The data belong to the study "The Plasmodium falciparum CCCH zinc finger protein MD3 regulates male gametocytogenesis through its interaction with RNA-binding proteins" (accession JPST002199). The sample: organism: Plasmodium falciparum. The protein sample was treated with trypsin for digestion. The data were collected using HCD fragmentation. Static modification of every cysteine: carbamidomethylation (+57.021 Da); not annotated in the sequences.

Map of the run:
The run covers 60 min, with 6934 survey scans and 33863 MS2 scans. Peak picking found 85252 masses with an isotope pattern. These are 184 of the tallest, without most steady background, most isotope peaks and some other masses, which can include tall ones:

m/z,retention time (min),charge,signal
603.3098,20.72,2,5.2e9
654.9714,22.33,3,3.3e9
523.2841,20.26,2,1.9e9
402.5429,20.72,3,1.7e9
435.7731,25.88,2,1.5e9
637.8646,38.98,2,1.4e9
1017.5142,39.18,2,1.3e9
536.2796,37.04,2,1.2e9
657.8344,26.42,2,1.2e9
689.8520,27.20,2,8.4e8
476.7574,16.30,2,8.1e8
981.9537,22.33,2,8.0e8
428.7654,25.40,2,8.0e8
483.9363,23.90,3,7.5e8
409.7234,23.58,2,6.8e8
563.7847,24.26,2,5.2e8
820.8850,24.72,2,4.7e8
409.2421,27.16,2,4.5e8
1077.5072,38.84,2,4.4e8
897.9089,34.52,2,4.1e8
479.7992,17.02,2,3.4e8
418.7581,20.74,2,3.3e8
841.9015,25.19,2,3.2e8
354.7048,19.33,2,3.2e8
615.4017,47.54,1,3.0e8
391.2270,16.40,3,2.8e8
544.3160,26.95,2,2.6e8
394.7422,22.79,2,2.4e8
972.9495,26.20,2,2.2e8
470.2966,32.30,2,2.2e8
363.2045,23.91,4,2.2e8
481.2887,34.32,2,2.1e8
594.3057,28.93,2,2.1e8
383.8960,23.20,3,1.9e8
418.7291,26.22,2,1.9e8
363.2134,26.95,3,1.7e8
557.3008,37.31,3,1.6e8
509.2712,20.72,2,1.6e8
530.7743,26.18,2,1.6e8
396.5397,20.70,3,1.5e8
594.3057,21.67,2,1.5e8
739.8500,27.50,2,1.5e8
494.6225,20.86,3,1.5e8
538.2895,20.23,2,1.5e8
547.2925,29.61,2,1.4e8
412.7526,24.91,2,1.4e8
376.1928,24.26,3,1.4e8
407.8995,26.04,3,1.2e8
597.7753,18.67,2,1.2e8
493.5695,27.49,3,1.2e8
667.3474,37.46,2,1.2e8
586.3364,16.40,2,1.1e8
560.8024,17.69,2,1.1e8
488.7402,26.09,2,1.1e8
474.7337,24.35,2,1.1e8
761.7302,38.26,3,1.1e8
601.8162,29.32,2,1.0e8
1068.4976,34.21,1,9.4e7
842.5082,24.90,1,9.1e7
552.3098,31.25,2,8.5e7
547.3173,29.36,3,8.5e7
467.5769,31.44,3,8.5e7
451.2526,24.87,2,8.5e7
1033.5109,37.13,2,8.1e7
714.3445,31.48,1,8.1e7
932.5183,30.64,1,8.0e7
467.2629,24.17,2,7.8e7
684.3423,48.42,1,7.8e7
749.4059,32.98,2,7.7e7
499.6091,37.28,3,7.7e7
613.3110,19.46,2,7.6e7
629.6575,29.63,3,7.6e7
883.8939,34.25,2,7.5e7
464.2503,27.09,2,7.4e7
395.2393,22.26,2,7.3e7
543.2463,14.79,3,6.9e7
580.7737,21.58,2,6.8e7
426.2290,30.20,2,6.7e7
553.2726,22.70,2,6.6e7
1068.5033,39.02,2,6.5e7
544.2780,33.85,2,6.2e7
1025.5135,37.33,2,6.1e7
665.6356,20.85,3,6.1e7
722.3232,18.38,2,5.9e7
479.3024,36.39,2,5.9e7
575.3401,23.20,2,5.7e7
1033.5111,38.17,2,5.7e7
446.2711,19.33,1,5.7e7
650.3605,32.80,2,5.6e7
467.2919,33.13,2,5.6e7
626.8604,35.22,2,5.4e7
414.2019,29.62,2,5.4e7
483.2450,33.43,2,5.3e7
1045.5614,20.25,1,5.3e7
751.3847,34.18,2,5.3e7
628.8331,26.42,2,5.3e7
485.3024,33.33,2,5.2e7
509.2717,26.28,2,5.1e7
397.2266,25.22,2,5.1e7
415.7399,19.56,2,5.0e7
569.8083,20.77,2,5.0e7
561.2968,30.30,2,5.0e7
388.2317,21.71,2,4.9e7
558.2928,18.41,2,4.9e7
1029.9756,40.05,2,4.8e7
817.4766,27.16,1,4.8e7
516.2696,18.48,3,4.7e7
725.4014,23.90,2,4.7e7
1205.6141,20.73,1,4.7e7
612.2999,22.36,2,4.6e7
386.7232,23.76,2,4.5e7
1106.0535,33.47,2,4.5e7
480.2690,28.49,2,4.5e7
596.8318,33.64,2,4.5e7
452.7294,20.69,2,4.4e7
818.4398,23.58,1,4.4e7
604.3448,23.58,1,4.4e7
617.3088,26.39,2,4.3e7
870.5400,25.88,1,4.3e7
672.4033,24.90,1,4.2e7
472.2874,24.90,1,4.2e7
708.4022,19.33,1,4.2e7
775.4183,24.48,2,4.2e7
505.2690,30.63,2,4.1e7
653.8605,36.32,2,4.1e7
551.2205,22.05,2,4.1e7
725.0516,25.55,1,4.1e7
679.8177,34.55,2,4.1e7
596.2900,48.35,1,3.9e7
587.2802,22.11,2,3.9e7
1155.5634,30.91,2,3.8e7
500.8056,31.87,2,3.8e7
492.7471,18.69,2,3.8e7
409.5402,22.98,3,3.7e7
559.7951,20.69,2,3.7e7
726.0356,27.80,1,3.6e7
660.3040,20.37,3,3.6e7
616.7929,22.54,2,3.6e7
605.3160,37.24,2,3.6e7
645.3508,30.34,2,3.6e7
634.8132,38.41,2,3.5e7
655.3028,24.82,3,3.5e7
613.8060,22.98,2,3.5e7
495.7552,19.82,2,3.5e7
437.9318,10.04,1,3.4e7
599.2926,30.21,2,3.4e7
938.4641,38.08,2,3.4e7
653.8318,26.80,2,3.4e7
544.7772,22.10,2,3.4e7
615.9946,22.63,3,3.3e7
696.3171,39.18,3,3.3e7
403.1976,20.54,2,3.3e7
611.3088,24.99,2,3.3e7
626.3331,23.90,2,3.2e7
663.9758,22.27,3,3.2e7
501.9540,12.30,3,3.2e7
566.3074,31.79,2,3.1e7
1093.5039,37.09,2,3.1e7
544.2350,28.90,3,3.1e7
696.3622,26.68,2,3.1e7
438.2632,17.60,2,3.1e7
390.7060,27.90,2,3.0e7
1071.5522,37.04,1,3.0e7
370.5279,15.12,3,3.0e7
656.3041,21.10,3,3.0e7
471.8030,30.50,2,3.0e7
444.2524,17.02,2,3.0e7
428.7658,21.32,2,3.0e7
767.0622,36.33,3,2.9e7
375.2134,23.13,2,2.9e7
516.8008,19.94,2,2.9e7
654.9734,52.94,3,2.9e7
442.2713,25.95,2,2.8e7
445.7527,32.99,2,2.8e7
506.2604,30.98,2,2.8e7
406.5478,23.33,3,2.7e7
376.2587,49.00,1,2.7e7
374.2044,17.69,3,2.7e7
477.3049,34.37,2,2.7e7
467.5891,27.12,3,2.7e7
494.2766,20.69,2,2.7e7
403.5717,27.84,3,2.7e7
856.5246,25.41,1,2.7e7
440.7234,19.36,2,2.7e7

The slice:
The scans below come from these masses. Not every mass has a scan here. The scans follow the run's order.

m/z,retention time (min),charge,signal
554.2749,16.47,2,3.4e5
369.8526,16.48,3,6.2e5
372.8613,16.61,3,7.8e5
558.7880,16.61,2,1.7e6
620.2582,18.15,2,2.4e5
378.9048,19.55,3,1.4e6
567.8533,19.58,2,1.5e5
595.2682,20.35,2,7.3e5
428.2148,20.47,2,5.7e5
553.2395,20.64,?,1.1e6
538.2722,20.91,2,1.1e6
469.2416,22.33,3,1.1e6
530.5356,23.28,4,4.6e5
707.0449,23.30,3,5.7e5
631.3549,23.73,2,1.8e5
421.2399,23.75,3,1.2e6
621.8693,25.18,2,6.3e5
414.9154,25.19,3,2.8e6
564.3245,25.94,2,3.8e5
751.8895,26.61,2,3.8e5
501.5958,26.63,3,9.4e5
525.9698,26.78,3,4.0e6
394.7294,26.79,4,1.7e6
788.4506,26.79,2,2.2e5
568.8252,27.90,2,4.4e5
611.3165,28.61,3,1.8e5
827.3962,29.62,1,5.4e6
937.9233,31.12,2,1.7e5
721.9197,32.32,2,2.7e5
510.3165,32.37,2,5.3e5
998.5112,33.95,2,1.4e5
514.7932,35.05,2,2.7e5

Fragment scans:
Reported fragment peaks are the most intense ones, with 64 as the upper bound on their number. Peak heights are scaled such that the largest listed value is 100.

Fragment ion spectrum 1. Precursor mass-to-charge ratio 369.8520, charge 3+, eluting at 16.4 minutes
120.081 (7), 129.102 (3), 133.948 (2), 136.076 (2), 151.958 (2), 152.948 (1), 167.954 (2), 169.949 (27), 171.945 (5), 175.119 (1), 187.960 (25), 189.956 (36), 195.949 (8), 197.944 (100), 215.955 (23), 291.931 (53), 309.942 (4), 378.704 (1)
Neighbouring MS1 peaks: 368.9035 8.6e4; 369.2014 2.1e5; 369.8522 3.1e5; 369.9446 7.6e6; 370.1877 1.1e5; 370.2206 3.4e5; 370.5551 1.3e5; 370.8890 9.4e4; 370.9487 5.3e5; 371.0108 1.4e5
Identified fragments: y1 175.119; y6-H2O^2+ 378.704; immonium F 120.081
Call: FADEDKNLR (prob. 60%); or none of these (prob. 40%)

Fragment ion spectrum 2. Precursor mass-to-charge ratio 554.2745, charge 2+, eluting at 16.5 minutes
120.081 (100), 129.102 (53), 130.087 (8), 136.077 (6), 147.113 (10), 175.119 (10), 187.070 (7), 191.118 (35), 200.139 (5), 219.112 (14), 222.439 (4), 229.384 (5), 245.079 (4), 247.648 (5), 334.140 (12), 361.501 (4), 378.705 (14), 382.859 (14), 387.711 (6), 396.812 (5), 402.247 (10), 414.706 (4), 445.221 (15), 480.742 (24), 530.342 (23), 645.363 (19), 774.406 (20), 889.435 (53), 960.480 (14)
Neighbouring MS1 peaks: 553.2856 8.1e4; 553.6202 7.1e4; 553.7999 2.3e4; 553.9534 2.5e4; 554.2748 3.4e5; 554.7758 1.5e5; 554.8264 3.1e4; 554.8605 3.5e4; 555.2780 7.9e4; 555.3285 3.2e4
Identified fragments: y1 175.119; y3 402.247; y4 530.342; y5 645.363; y6 774.406; y6^2+ 387.711; y7 889.435; y7^2+ 445.221; y8 960.480; y8^2+ 480.742; b2 219.112; b3 334.140; y6-H2O^2+ 378.705; a2 191.118; int(AD) 187.070; int(DE) 245.079; immonium F 120.081
Call: FADEDKNLR (prob. 99%)

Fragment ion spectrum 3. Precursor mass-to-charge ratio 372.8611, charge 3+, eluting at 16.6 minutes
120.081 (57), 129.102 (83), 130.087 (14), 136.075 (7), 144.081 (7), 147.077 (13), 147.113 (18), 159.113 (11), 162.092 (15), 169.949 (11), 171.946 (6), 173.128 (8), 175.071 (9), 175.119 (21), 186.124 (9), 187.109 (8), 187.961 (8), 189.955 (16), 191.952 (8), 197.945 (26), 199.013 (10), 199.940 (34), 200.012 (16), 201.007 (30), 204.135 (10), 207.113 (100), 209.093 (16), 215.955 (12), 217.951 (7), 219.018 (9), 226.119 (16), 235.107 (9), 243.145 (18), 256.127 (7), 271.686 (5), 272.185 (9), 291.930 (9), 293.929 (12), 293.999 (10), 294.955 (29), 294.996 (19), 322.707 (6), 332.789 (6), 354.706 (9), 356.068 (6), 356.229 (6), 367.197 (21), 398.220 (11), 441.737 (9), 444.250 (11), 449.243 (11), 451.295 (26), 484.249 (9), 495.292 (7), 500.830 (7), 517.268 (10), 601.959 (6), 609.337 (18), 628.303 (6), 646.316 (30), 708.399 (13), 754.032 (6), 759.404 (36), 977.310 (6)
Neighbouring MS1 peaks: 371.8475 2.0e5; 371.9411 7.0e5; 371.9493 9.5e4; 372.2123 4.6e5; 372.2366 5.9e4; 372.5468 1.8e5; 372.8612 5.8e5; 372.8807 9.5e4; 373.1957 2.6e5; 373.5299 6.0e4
Identified fragments: y1 147.113; y2 204.135; y3 367.197; y4 495.292; y5 609.337; y6 708.399; y6^2+ 354.706; y7^2+ 398.220; y8^2+ 441.737; b2 235.107; y1-H2O 129.102; y1-NH3 130.087; y2-H2O 186.124; y2-NH3 187.109; a2 207.113; immonium F 120.081; immonium Y 136.075
Call: SFSSVNKYGK (prob. 99%)

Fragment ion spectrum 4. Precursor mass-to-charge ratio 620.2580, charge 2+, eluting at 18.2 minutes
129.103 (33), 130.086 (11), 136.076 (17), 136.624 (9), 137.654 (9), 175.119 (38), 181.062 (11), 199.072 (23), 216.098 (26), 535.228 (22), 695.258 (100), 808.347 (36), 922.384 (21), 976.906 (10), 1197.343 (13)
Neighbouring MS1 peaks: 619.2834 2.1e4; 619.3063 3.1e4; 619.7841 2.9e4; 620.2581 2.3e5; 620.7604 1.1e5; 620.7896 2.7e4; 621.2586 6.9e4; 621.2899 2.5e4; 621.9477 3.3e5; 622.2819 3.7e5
Identified fragments: y1 175.119; y4 535.228; y5 695.258; y6 808.347; y7 922.384; b2-H2O 199.072; int(TN) 216.098
Call: ESTNICMNDR (prob. 98%)

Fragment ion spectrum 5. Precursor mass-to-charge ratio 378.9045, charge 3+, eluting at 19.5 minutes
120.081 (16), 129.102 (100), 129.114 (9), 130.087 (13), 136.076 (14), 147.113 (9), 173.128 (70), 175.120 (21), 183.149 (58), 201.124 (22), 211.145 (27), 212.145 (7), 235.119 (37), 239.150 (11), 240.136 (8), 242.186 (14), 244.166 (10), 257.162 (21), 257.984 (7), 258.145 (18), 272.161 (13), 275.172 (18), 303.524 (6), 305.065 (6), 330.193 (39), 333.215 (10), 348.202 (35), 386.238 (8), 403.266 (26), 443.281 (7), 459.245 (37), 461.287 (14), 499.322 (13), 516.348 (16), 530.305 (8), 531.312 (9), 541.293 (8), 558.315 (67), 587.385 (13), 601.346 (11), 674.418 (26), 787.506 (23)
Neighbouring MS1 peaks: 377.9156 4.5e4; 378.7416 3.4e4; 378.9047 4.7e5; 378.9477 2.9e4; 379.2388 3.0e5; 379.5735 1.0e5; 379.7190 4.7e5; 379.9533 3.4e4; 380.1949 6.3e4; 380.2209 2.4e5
Identified fragments: y1 147.113; y2 275.172; y3 403.266; y4 516.348; y5 587.385; y6 674.418; y7 787.506; y9^2+ 499.322; y9^3+ 333.215; b2 235.119; b3 348.202; b4 461.287; y1-H2O 129.102; y1-NH3 130.087; y2-H2O 257.162; y2-NH3 258.145; y3-NH3 386.238; b3-H2O 330.193; b4-H2O 443.281; b5-H2O 530.305; b6-H2O 601.346; int(ISA) 272.161
Call: HPIISALKQK (prob. 99%)

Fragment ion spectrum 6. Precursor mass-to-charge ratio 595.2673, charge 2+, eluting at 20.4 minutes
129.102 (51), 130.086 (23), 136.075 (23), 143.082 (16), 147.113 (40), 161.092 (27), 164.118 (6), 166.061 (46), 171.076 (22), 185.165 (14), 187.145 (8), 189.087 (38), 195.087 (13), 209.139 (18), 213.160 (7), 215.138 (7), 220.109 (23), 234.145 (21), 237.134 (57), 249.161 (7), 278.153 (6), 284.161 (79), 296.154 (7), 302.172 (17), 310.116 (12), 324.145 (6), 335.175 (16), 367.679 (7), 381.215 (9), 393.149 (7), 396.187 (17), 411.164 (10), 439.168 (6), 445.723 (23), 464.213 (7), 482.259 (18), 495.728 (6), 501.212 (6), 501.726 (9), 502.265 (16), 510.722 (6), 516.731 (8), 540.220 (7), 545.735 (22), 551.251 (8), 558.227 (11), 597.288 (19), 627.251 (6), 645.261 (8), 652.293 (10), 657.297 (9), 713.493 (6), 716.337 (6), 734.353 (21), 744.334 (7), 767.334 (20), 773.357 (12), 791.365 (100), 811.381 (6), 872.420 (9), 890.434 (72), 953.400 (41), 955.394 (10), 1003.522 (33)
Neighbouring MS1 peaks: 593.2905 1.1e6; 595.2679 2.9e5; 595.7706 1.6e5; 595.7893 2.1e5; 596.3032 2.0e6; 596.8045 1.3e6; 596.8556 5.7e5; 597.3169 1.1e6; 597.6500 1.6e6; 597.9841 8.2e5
Identified fragments: y1 147.113; y2 278.153; y3 335.175; y4 464.213; y5 551.251; y6 652.293; y8 953.400; y9^2+ 545.735; b2 237.134; y1-H2O 129.102; y1-NH3 130.086; a2 209.139; int(HWDT) 540.220
Call: VHWDTSEGMK (prob. 99%)

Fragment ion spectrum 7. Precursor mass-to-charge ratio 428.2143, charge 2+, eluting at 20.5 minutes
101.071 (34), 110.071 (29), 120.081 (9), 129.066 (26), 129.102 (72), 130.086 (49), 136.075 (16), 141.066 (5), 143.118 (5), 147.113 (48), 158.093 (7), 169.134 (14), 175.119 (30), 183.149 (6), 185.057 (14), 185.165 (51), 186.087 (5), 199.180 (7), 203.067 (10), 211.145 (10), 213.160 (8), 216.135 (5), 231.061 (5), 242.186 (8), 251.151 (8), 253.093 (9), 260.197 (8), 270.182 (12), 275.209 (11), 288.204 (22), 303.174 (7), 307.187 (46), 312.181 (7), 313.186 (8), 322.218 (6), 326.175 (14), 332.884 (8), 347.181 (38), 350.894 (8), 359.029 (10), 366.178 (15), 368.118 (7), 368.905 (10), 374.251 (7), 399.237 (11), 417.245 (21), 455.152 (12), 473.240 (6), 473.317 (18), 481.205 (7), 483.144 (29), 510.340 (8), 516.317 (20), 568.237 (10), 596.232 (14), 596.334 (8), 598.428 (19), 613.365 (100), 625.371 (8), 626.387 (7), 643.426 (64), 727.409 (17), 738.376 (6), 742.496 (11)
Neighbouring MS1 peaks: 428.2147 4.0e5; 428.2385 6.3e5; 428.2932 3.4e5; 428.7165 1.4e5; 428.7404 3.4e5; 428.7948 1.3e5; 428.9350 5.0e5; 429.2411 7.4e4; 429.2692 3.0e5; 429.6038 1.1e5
Identified fragments: y1 147.113; y2 260.197; b2 253.093; b3 368.118; b4 483.144; b5 596.232; y1-H2O 129.102; y1-NH3 130.086; y2-H2O 242.186; a4 455.152; a5 568.237; immonium H 110.071
Call: HDDDIIK (prob. 45%); or HDDDILK (prob. 45%)
The sequence fits with Ile and with Leu.

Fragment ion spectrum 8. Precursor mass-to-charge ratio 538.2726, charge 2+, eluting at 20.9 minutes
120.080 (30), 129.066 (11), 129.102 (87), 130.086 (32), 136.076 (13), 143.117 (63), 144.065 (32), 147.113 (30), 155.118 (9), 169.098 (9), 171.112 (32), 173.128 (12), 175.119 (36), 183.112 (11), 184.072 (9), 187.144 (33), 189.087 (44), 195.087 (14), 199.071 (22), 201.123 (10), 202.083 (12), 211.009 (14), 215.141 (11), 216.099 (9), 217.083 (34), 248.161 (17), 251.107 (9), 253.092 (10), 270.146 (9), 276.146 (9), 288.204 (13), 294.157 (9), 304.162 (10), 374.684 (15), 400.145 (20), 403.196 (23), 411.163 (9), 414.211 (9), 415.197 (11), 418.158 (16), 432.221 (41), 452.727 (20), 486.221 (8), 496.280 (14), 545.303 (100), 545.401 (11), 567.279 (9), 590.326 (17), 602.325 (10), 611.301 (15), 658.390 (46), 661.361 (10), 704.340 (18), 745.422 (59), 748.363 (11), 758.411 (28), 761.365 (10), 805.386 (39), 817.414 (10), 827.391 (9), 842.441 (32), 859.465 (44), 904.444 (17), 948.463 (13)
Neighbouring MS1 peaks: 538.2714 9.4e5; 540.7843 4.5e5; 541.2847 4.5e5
Identified fragments: y1 175.119; y2 304.162; y3 432.221; y4 545.303; y5 658.390; y6 745.422; y7 859.465; b2 217.083; b4 418.158; y3-H2O 414.211; y3-NH3 415.197; y7-NH3 842.441; b2-H2O 199.071; b4-H2O 400.145; a2 189.087
Call: DTNSIIQER (prob. 99%)

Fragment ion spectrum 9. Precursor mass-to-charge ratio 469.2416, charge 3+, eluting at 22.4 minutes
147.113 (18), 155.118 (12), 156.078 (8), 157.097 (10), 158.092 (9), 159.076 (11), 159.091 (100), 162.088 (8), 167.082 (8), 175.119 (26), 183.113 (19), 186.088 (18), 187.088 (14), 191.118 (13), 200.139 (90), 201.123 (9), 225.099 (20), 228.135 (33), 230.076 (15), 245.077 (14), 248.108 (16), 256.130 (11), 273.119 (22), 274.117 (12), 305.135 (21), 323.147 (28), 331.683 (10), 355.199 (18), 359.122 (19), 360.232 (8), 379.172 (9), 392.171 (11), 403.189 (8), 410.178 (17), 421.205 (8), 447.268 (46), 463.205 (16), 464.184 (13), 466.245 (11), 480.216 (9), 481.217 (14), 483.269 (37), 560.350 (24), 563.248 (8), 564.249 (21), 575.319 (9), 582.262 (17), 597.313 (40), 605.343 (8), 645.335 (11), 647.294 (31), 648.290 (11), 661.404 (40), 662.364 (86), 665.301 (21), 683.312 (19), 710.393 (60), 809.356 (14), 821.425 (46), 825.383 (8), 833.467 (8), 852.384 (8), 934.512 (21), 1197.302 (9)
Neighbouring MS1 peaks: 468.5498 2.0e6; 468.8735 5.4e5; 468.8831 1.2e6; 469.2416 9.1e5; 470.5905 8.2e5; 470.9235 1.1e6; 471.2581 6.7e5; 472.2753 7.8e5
Identified fragments: y1 175.119; y3 360.232; y4 447.268; y5 560.350; y6 661.404; y7 821.425; y8 934.512; b2 228.135; y1-NH3 158.092; a2 200.139; int(NDE) 359.122
Call: INDELCTISGKR (prob. 99%)

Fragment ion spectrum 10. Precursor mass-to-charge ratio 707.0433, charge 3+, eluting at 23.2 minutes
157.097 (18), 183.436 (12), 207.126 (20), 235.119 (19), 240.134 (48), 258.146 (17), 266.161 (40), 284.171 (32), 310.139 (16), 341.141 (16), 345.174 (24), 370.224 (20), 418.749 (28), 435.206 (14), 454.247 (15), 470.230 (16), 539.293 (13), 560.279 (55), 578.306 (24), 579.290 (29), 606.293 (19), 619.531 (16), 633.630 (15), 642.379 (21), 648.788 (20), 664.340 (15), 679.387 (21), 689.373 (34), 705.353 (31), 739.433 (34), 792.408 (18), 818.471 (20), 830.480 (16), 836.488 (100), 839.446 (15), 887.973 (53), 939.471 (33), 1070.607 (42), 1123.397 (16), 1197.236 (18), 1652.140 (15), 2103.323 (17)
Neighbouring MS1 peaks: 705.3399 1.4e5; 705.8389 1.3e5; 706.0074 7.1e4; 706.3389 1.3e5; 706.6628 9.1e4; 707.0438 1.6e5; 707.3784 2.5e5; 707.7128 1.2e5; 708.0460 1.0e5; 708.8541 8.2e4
Identified fragments: y6 642.379; y7 739.433; y7^2+ 370.224; y8 836.488; y8^2+ 418.749; y10 1070.607; y16^2+ 839.446; y17^2+ 887.973; b2 258.146; b3 345.174; b5 539.293; y8-H2O 818.471; b2-H2O 240.134; int(PH-CO) 207.126; int(PH) 235.119; int(PPD) 310.139; int(PPDQPA) 606.293
Call: EKSPPDQPAVPHPPPSTPIK (prob. 90%)

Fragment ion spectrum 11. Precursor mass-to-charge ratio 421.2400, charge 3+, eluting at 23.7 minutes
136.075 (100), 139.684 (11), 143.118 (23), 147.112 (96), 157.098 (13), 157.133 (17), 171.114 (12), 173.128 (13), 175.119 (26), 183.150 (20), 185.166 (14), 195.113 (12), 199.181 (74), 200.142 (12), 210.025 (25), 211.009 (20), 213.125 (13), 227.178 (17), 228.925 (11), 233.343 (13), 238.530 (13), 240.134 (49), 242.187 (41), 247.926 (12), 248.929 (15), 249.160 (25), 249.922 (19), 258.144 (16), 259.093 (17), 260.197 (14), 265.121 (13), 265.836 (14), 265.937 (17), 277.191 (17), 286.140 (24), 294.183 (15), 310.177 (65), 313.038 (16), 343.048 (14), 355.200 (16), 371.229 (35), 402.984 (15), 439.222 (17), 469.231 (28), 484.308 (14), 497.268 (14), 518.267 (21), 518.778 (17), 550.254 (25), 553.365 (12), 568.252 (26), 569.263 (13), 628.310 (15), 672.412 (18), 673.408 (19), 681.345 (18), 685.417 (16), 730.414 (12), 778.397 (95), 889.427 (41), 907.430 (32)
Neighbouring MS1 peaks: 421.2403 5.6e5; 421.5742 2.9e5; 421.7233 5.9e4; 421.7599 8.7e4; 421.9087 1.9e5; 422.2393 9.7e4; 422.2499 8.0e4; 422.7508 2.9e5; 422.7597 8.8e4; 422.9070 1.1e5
Identified fragments: y1 147.112; y2 310.177; y3 439.222; y4 568.252; y5 681.345; y6 778.397; y7 907.430; y8^2+ 518.267; b2 227.178; b4 484.308; y4-H2O 550.254; y7-H2O 889.427; a2 199.181; int(KE-H2O) 240.134; int(IK) 242.187; int(KE) 258.144; int(EE) 259.093; int(IKE) 371.229; int(EPLE) 469.231; immonium Y 136.075
Call: IIKEPLEEYK (prob. 99%)

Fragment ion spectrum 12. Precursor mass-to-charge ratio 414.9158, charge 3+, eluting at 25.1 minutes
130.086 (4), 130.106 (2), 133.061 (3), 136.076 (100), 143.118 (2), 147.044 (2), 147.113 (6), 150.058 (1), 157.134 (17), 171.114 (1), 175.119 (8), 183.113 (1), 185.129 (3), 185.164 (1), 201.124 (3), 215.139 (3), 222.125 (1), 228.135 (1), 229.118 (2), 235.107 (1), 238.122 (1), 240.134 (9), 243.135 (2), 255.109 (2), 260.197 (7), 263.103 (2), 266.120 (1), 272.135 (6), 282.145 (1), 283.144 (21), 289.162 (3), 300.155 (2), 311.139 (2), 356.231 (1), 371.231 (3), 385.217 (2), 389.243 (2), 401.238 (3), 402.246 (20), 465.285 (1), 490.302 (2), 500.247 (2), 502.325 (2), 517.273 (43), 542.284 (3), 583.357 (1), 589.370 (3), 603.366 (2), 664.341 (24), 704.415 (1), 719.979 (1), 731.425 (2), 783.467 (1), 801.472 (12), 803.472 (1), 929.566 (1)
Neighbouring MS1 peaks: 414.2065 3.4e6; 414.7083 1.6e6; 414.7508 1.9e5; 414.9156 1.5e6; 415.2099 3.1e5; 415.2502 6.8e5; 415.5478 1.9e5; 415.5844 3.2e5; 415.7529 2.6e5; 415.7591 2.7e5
Identified fragments: y1 147.113; y2 260.197; y3 389.243; y4 502.325; y5 603.366; y6 704.415; y7 801.472; y7^2+ 401.238; y8 929.566; y8^2+ 465.285; b2 185.129; y1-NH3 130.086; y3-H2O 371.231; y7-H2O 783.467; a2 157.134
Call: ALEKPTTLELK (prob. 99%)

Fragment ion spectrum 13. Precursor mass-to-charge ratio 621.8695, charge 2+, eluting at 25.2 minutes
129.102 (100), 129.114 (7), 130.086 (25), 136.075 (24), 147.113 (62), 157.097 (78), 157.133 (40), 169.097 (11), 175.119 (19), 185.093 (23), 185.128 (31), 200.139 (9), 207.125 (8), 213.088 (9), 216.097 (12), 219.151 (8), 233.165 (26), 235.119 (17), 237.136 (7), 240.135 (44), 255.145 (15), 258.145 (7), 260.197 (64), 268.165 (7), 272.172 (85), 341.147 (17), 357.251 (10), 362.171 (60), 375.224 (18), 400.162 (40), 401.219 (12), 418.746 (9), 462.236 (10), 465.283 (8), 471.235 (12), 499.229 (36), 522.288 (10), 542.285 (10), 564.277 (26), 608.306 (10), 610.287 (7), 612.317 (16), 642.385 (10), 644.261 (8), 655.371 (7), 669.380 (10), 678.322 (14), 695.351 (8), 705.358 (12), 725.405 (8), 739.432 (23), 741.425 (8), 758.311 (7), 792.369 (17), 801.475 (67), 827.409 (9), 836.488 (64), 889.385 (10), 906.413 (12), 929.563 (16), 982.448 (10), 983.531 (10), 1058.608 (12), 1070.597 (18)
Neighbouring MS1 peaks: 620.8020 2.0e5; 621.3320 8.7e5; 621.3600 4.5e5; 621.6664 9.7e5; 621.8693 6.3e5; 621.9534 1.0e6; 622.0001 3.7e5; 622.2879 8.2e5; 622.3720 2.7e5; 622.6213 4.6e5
Same neutral mass as scan 12, in a different charge state and at about the same time. The peaks in common include scan 12's b2, y1, y2, y7, y8 and y8^2+.
Identified fragments: y1 147.113; y2 260.197; y7 801.475; y8 929.563; y8^2+ 465.283; y9 1058.608; b2 185.128; b7 741.425; b9 983.531; y1-H2O 129.102; y1-NH3 130.086; b5-NH3 522.288; b8-H2O 836.488; b8-H2O^2+ 418.746; a2 157.133; int(PTTLE) 542.285
Call: ALEKPTTLELK (prob. 99%)

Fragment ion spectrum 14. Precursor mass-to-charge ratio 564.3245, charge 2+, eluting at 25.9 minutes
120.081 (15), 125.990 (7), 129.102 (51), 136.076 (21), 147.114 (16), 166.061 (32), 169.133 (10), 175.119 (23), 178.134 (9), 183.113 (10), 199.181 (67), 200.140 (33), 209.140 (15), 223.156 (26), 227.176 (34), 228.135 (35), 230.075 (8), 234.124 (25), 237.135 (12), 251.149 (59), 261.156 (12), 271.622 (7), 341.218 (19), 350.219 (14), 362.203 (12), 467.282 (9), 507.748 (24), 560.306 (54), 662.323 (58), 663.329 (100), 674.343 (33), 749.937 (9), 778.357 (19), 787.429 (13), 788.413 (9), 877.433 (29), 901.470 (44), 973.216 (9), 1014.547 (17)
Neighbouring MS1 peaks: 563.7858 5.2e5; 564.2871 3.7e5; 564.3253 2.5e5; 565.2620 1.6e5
Identified fragments: y1 147.114; y2 261.156; y3 362.203; y5 560.306; y6 674.343; y7 787.429; y8 901.470; y9 1014.547; b2 227.176; b3 341.218; y1-H2O 129.102; a2 199.181
Call: ILNINPTTNK (prob. 99%)

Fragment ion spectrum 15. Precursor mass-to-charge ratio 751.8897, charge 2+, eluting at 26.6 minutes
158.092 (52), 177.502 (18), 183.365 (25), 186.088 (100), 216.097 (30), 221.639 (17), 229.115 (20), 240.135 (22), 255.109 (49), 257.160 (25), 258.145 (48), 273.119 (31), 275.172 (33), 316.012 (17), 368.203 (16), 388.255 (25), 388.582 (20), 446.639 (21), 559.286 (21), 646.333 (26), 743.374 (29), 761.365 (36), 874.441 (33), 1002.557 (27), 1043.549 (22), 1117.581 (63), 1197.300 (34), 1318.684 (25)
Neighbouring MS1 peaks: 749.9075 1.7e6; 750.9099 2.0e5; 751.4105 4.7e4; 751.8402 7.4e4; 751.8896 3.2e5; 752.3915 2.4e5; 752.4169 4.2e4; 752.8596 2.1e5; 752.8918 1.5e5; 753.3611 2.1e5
Identified fragments: y2 275.172; y3 388.255; y5 646.333; y6 761.365; y7 874.441; y8 1002.557; y9 1117.581; y9^2+ 559.286; b2 186.088; b3 273.119; y2-H2O 257.160; y2-NH3 258.145; b3-H2O 255.109; a2 158.092; precursor-NH3^2+ 743.374
Call: NASLDKIDEELQK (prob. 99%)

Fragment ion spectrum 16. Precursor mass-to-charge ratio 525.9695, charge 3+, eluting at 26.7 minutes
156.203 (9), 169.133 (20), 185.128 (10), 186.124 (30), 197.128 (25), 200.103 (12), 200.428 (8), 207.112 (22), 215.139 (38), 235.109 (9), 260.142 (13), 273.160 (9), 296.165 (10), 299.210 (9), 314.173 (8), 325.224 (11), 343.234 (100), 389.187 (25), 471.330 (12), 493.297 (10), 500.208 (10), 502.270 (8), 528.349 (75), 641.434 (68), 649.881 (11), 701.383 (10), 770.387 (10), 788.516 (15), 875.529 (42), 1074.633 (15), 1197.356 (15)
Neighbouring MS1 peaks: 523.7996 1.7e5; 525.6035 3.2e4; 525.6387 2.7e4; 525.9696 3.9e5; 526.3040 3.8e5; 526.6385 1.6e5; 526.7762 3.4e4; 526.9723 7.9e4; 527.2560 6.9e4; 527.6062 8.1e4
Identified fragments: y3 343.234; y4 471.330; y5 528.349; y6 641.434; y7 788.516; y8 875.529; y10 1074.633; b2 260.142; b3 389.187; b4 502.270; y3-H2O 325.224; y9-H2O^2+ 493.297; y12-H2O^2+ 649.881; b7-H2O 770.387; int(PV-CO) 169.133; int(IA) 185.128; int(GK) 186.124; int(PV) 197.128; int(AQ) 200.103; int(SF-CO) 207.112; int(SF) 235.109; int(LGK) 299.210; int(EIA) 314.173
Call: MKEIAQSFLGKPVK (prob. 99%)

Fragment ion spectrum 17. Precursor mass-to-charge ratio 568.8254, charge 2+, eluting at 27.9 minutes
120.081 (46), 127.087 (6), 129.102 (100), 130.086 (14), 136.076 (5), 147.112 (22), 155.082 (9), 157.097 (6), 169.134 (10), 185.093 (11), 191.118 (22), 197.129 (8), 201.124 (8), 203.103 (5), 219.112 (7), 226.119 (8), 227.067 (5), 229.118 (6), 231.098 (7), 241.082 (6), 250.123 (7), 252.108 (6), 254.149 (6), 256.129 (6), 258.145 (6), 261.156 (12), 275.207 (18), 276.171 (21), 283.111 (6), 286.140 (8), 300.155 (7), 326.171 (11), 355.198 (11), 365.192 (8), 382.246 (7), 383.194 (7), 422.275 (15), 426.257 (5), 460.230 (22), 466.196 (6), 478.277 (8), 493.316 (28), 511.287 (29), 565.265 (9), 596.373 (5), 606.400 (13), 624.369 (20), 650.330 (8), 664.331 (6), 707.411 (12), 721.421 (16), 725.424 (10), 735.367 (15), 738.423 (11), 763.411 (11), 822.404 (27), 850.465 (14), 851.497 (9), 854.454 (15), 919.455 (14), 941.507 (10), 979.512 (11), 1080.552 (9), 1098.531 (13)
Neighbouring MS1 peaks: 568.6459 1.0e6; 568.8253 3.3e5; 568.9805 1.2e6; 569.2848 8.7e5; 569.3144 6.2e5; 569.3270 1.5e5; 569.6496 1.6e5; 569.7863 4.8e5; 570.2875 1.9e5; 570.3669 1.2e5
Identified fragments: y1 147.112; y2 261.156; y6 738.423; y7 851.497; y7^2+ 426.257; b3 286.140; b6 650.330; b7 763.411; y1-H2O 129.102; y1-NH3 130.086; a3 258.145
Call: DGIIHNIINK (prob. 75%); or DGLLGSRYKK (prob. 15%)
Another sequence also explains some of the peaks.
Likely interfering peptide: KGPVELTEEDIAFKK (3+), giving y2 275.207; b4 382.246; y3 422.275; y4 493.316; b5 511.287; y5 606.400; b6 624.369; y6 721.421; b7 725.424; y7 850.465; y8 979.512; y9 1080.552; b10 1098.531

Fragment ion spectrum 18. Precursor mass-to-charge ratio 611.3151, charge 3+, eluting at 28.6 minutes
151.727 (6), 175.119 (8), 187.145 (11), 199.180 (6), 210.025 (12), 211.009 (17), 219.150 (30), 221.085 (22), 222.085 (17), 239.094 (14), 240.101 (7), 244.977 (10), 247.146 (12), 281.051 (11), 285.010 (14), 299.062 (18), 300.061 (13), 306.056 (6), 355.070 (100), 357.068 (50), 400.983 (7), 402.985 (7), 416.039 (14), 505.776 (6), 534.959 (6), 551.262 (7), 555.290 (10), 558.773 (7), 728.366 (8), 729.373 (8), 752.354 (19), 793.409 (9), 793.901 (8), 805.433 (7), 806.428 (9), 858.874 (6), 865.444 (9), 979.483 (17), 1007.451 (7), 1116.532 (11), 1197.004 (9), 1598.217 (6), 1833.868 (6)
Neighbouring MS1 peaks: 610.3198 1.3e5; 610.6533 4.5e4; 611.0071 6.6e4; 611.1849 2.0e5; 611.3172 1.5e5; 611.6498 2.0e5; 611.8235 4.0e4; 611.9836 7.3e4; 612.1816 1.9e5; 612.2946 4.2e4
Identified fragments: y1 175.119; y7 752.354; y8 865.444; y9 979.483; y10 1116.532; y10^2+ 558.773; y14^2+ 793.409; b2 247.146; a2 219.150
Call: VFINELHNISNTSSTR (prob. 90%)

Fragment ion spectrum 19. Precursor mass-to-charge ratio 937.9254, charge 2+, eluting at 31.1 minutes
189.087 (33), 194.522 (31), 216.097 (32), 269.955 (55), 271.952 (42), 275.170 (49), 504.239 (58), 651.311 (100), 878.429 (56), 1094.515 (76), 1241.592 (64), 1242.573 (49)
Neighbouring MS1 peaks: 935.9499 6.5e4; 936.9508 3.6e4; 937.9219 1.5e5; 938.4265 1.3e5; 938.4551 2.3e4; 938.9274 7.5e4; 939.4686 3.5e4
Identified fragments: y2 275.170; y4 504.239; y5 651.311; y7 878.429; y9 1094.515; y10 1241.592; b2 189.087; int(TN) 216.097
Call: STTTNEFSENIFNDQK (prob. 90%)

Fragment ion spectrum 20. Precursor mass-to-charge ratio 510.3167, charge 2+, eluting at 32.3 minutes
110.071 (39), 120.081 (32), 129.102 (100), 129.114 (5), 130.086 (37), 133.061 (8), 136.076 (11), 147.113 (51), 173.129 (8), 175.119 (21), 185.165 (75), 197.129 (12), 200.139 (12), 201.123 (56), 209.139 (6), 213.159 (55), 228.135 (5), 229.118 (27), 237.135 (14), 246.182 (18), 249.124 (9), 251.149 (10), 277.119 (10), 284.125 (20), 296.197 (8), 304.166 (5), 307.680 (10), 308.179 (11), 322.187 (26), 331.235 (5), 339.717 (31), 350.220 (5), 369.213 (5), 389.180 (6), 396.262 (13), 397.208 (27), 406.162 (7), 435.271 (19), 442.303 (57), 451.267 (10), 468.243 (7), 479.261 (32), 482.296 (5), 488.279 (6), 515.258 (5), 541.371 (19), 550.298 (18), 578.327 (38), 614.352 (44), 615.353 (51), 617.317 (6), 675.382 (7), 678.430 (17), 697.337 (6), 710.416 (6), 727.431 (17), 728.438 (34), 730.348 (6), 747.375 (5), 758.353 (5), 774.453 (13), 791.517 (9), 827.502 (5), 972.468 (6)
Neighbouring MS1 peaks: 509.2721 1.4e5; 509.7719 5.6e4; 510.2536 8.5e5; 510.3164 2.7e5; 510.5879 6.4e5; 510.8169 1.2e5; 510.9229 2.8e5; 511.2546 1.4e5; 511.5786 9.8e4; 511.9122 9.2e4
Identified fragments: y1 147.113; y2 246.182; y4 442.303; y5 541.371; y6 678.430; y6^2+ 339.717; y7 791.517; y7^2+ 396.262; b2 229.118; b4 479.261; b5 578.327; b6 675.382; b7 774.453; y1-H2O 129.102; y1-NH3 130.086; a2 201.123; a4 451.267; int(VPV) 296.197; int(LHV) 350.220; immonium H 110.071
Call: DLLHVPVVK (prob. 99%)

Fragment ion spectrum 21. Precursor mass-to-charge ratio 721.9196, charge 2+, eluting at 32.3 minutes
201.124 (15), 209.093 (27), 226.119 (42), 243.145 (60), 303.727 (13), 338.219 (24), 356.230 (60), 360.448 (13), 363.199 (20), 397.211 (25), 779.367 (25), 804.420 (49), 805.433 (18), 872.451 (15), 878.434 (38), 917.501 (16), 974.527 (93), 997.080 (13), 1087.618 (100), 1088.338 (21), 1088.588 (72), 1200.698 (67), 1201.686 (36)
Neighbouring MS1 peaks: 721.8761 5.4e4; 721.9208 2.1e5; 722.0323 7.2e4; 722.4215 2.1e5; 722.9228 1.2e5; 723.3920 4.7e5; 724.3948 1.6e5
Identified fragments: y3 363.199; y8 804.420; y9 917.501; y10 974.527; y11 1087.618; y12 1200.698; b2 243.145; b3 356.230; b2-NH3 226.119; b3-H2O 338.219
Call: NKIIGLGGVLDTSR (prob. 90%)

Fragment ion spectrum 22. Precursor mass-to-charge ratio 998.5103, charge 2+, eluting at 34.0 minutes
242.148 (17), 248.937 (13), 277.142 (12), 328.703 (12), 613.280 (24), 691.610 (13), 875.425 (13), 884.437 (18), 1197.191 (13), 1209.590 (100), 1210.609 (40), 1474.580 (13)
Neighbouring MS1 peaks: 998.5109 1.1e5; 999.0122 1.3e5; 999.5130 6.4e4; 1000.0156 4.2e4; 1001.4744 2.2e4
Identified fragments: y5 613.280; y8 884.437; y11 1209.590; b2 242.148
Call: LQTTTEIPIDGTIYDTSK (prob. 60%); or none of these (prob. 40%)

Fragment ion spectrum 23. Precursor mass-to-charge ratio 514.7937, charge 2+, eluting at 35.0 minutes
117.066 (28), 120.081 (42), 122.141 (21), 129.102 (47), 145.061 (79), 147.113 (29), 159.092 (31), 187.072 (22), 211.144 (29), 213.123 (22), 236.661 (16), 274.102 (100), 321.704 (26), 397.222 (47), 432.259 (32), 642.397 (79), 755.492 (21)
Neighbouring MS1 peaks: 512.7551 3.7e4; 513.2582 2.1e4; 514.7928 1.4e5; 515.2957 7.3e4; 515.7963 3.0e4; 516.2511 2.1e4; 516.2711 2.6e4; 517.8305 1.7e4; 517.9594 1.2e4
Identified fragments: y1 147.113; y3 432.259; y5 642.397; y5^2+ 321.704; y6 755.492; b2 145.061; b3 274.102; y1-H2O 129.102; a2 117.066; int(GE) 187.072; int(IP) 211.144; int(PLW) 397.222; immonium W 159.092
Call: SGEIPLWVK (prob. 99%)

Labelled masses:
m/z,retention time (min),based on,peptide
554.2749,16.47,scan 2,FADEDKNLR
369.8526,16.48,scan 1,FADEDKNLR (uncertain)
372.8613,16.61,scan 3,SFSSVNKYGK
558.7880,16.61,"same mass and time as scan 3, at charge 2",SFSSVNKYGK
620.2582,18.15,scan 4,ESTNICMNDR
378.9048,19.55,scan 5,HPIISALKQK
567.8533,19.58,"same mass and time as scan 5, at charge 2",HPIISALKQK
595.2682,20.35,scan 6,VHWDTSEGMK
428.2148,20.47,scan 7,HDDDIIK (I or L uncertain)
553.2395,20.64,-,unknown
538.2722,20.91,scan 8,DTNSIIQER
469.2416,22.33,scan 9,INDELCTISGKR
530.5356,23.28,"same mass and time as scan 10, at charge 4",EKSPPDQPAVPHPPPSTPIK
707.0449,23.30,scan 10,EKSPPDQPAVPHPPPSTPIK
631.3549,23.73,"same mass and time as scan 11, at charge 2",IIKEPLEEYK
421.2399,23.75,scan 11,IIKEPLEEYK
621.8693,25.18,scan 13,ALEKPTTLELK
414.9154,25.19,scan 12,ALEKPTTLELK
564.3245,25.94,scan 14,ILNINPTTNK
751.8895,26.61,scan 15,NASLDKIDEELQK
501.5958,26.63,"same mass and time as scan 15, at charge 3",NASLDKIDEELQK
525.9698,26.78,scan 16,MKEIAQSFLGKPVK
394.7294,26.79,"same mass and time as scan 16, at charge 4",MKEIAQSFLGKPVK
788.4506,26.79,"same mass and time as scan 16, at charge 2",MKEIAQSFLGKPVK
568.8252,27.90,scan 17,DGIIHNIINK (uncertain)
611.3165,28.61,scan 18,VFINELHNISNTSSTR
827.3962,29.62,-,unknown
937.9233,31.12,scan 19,STTTNEFSENIFNDQK
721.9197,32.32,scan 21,NKIIGLGGVLDTSR
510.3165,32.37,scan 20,DLLHVPVVK
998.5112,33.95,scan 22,LQTTTEIPIDGTIYDTSK (uncertain)
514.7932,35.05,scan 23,SGEIPLWVK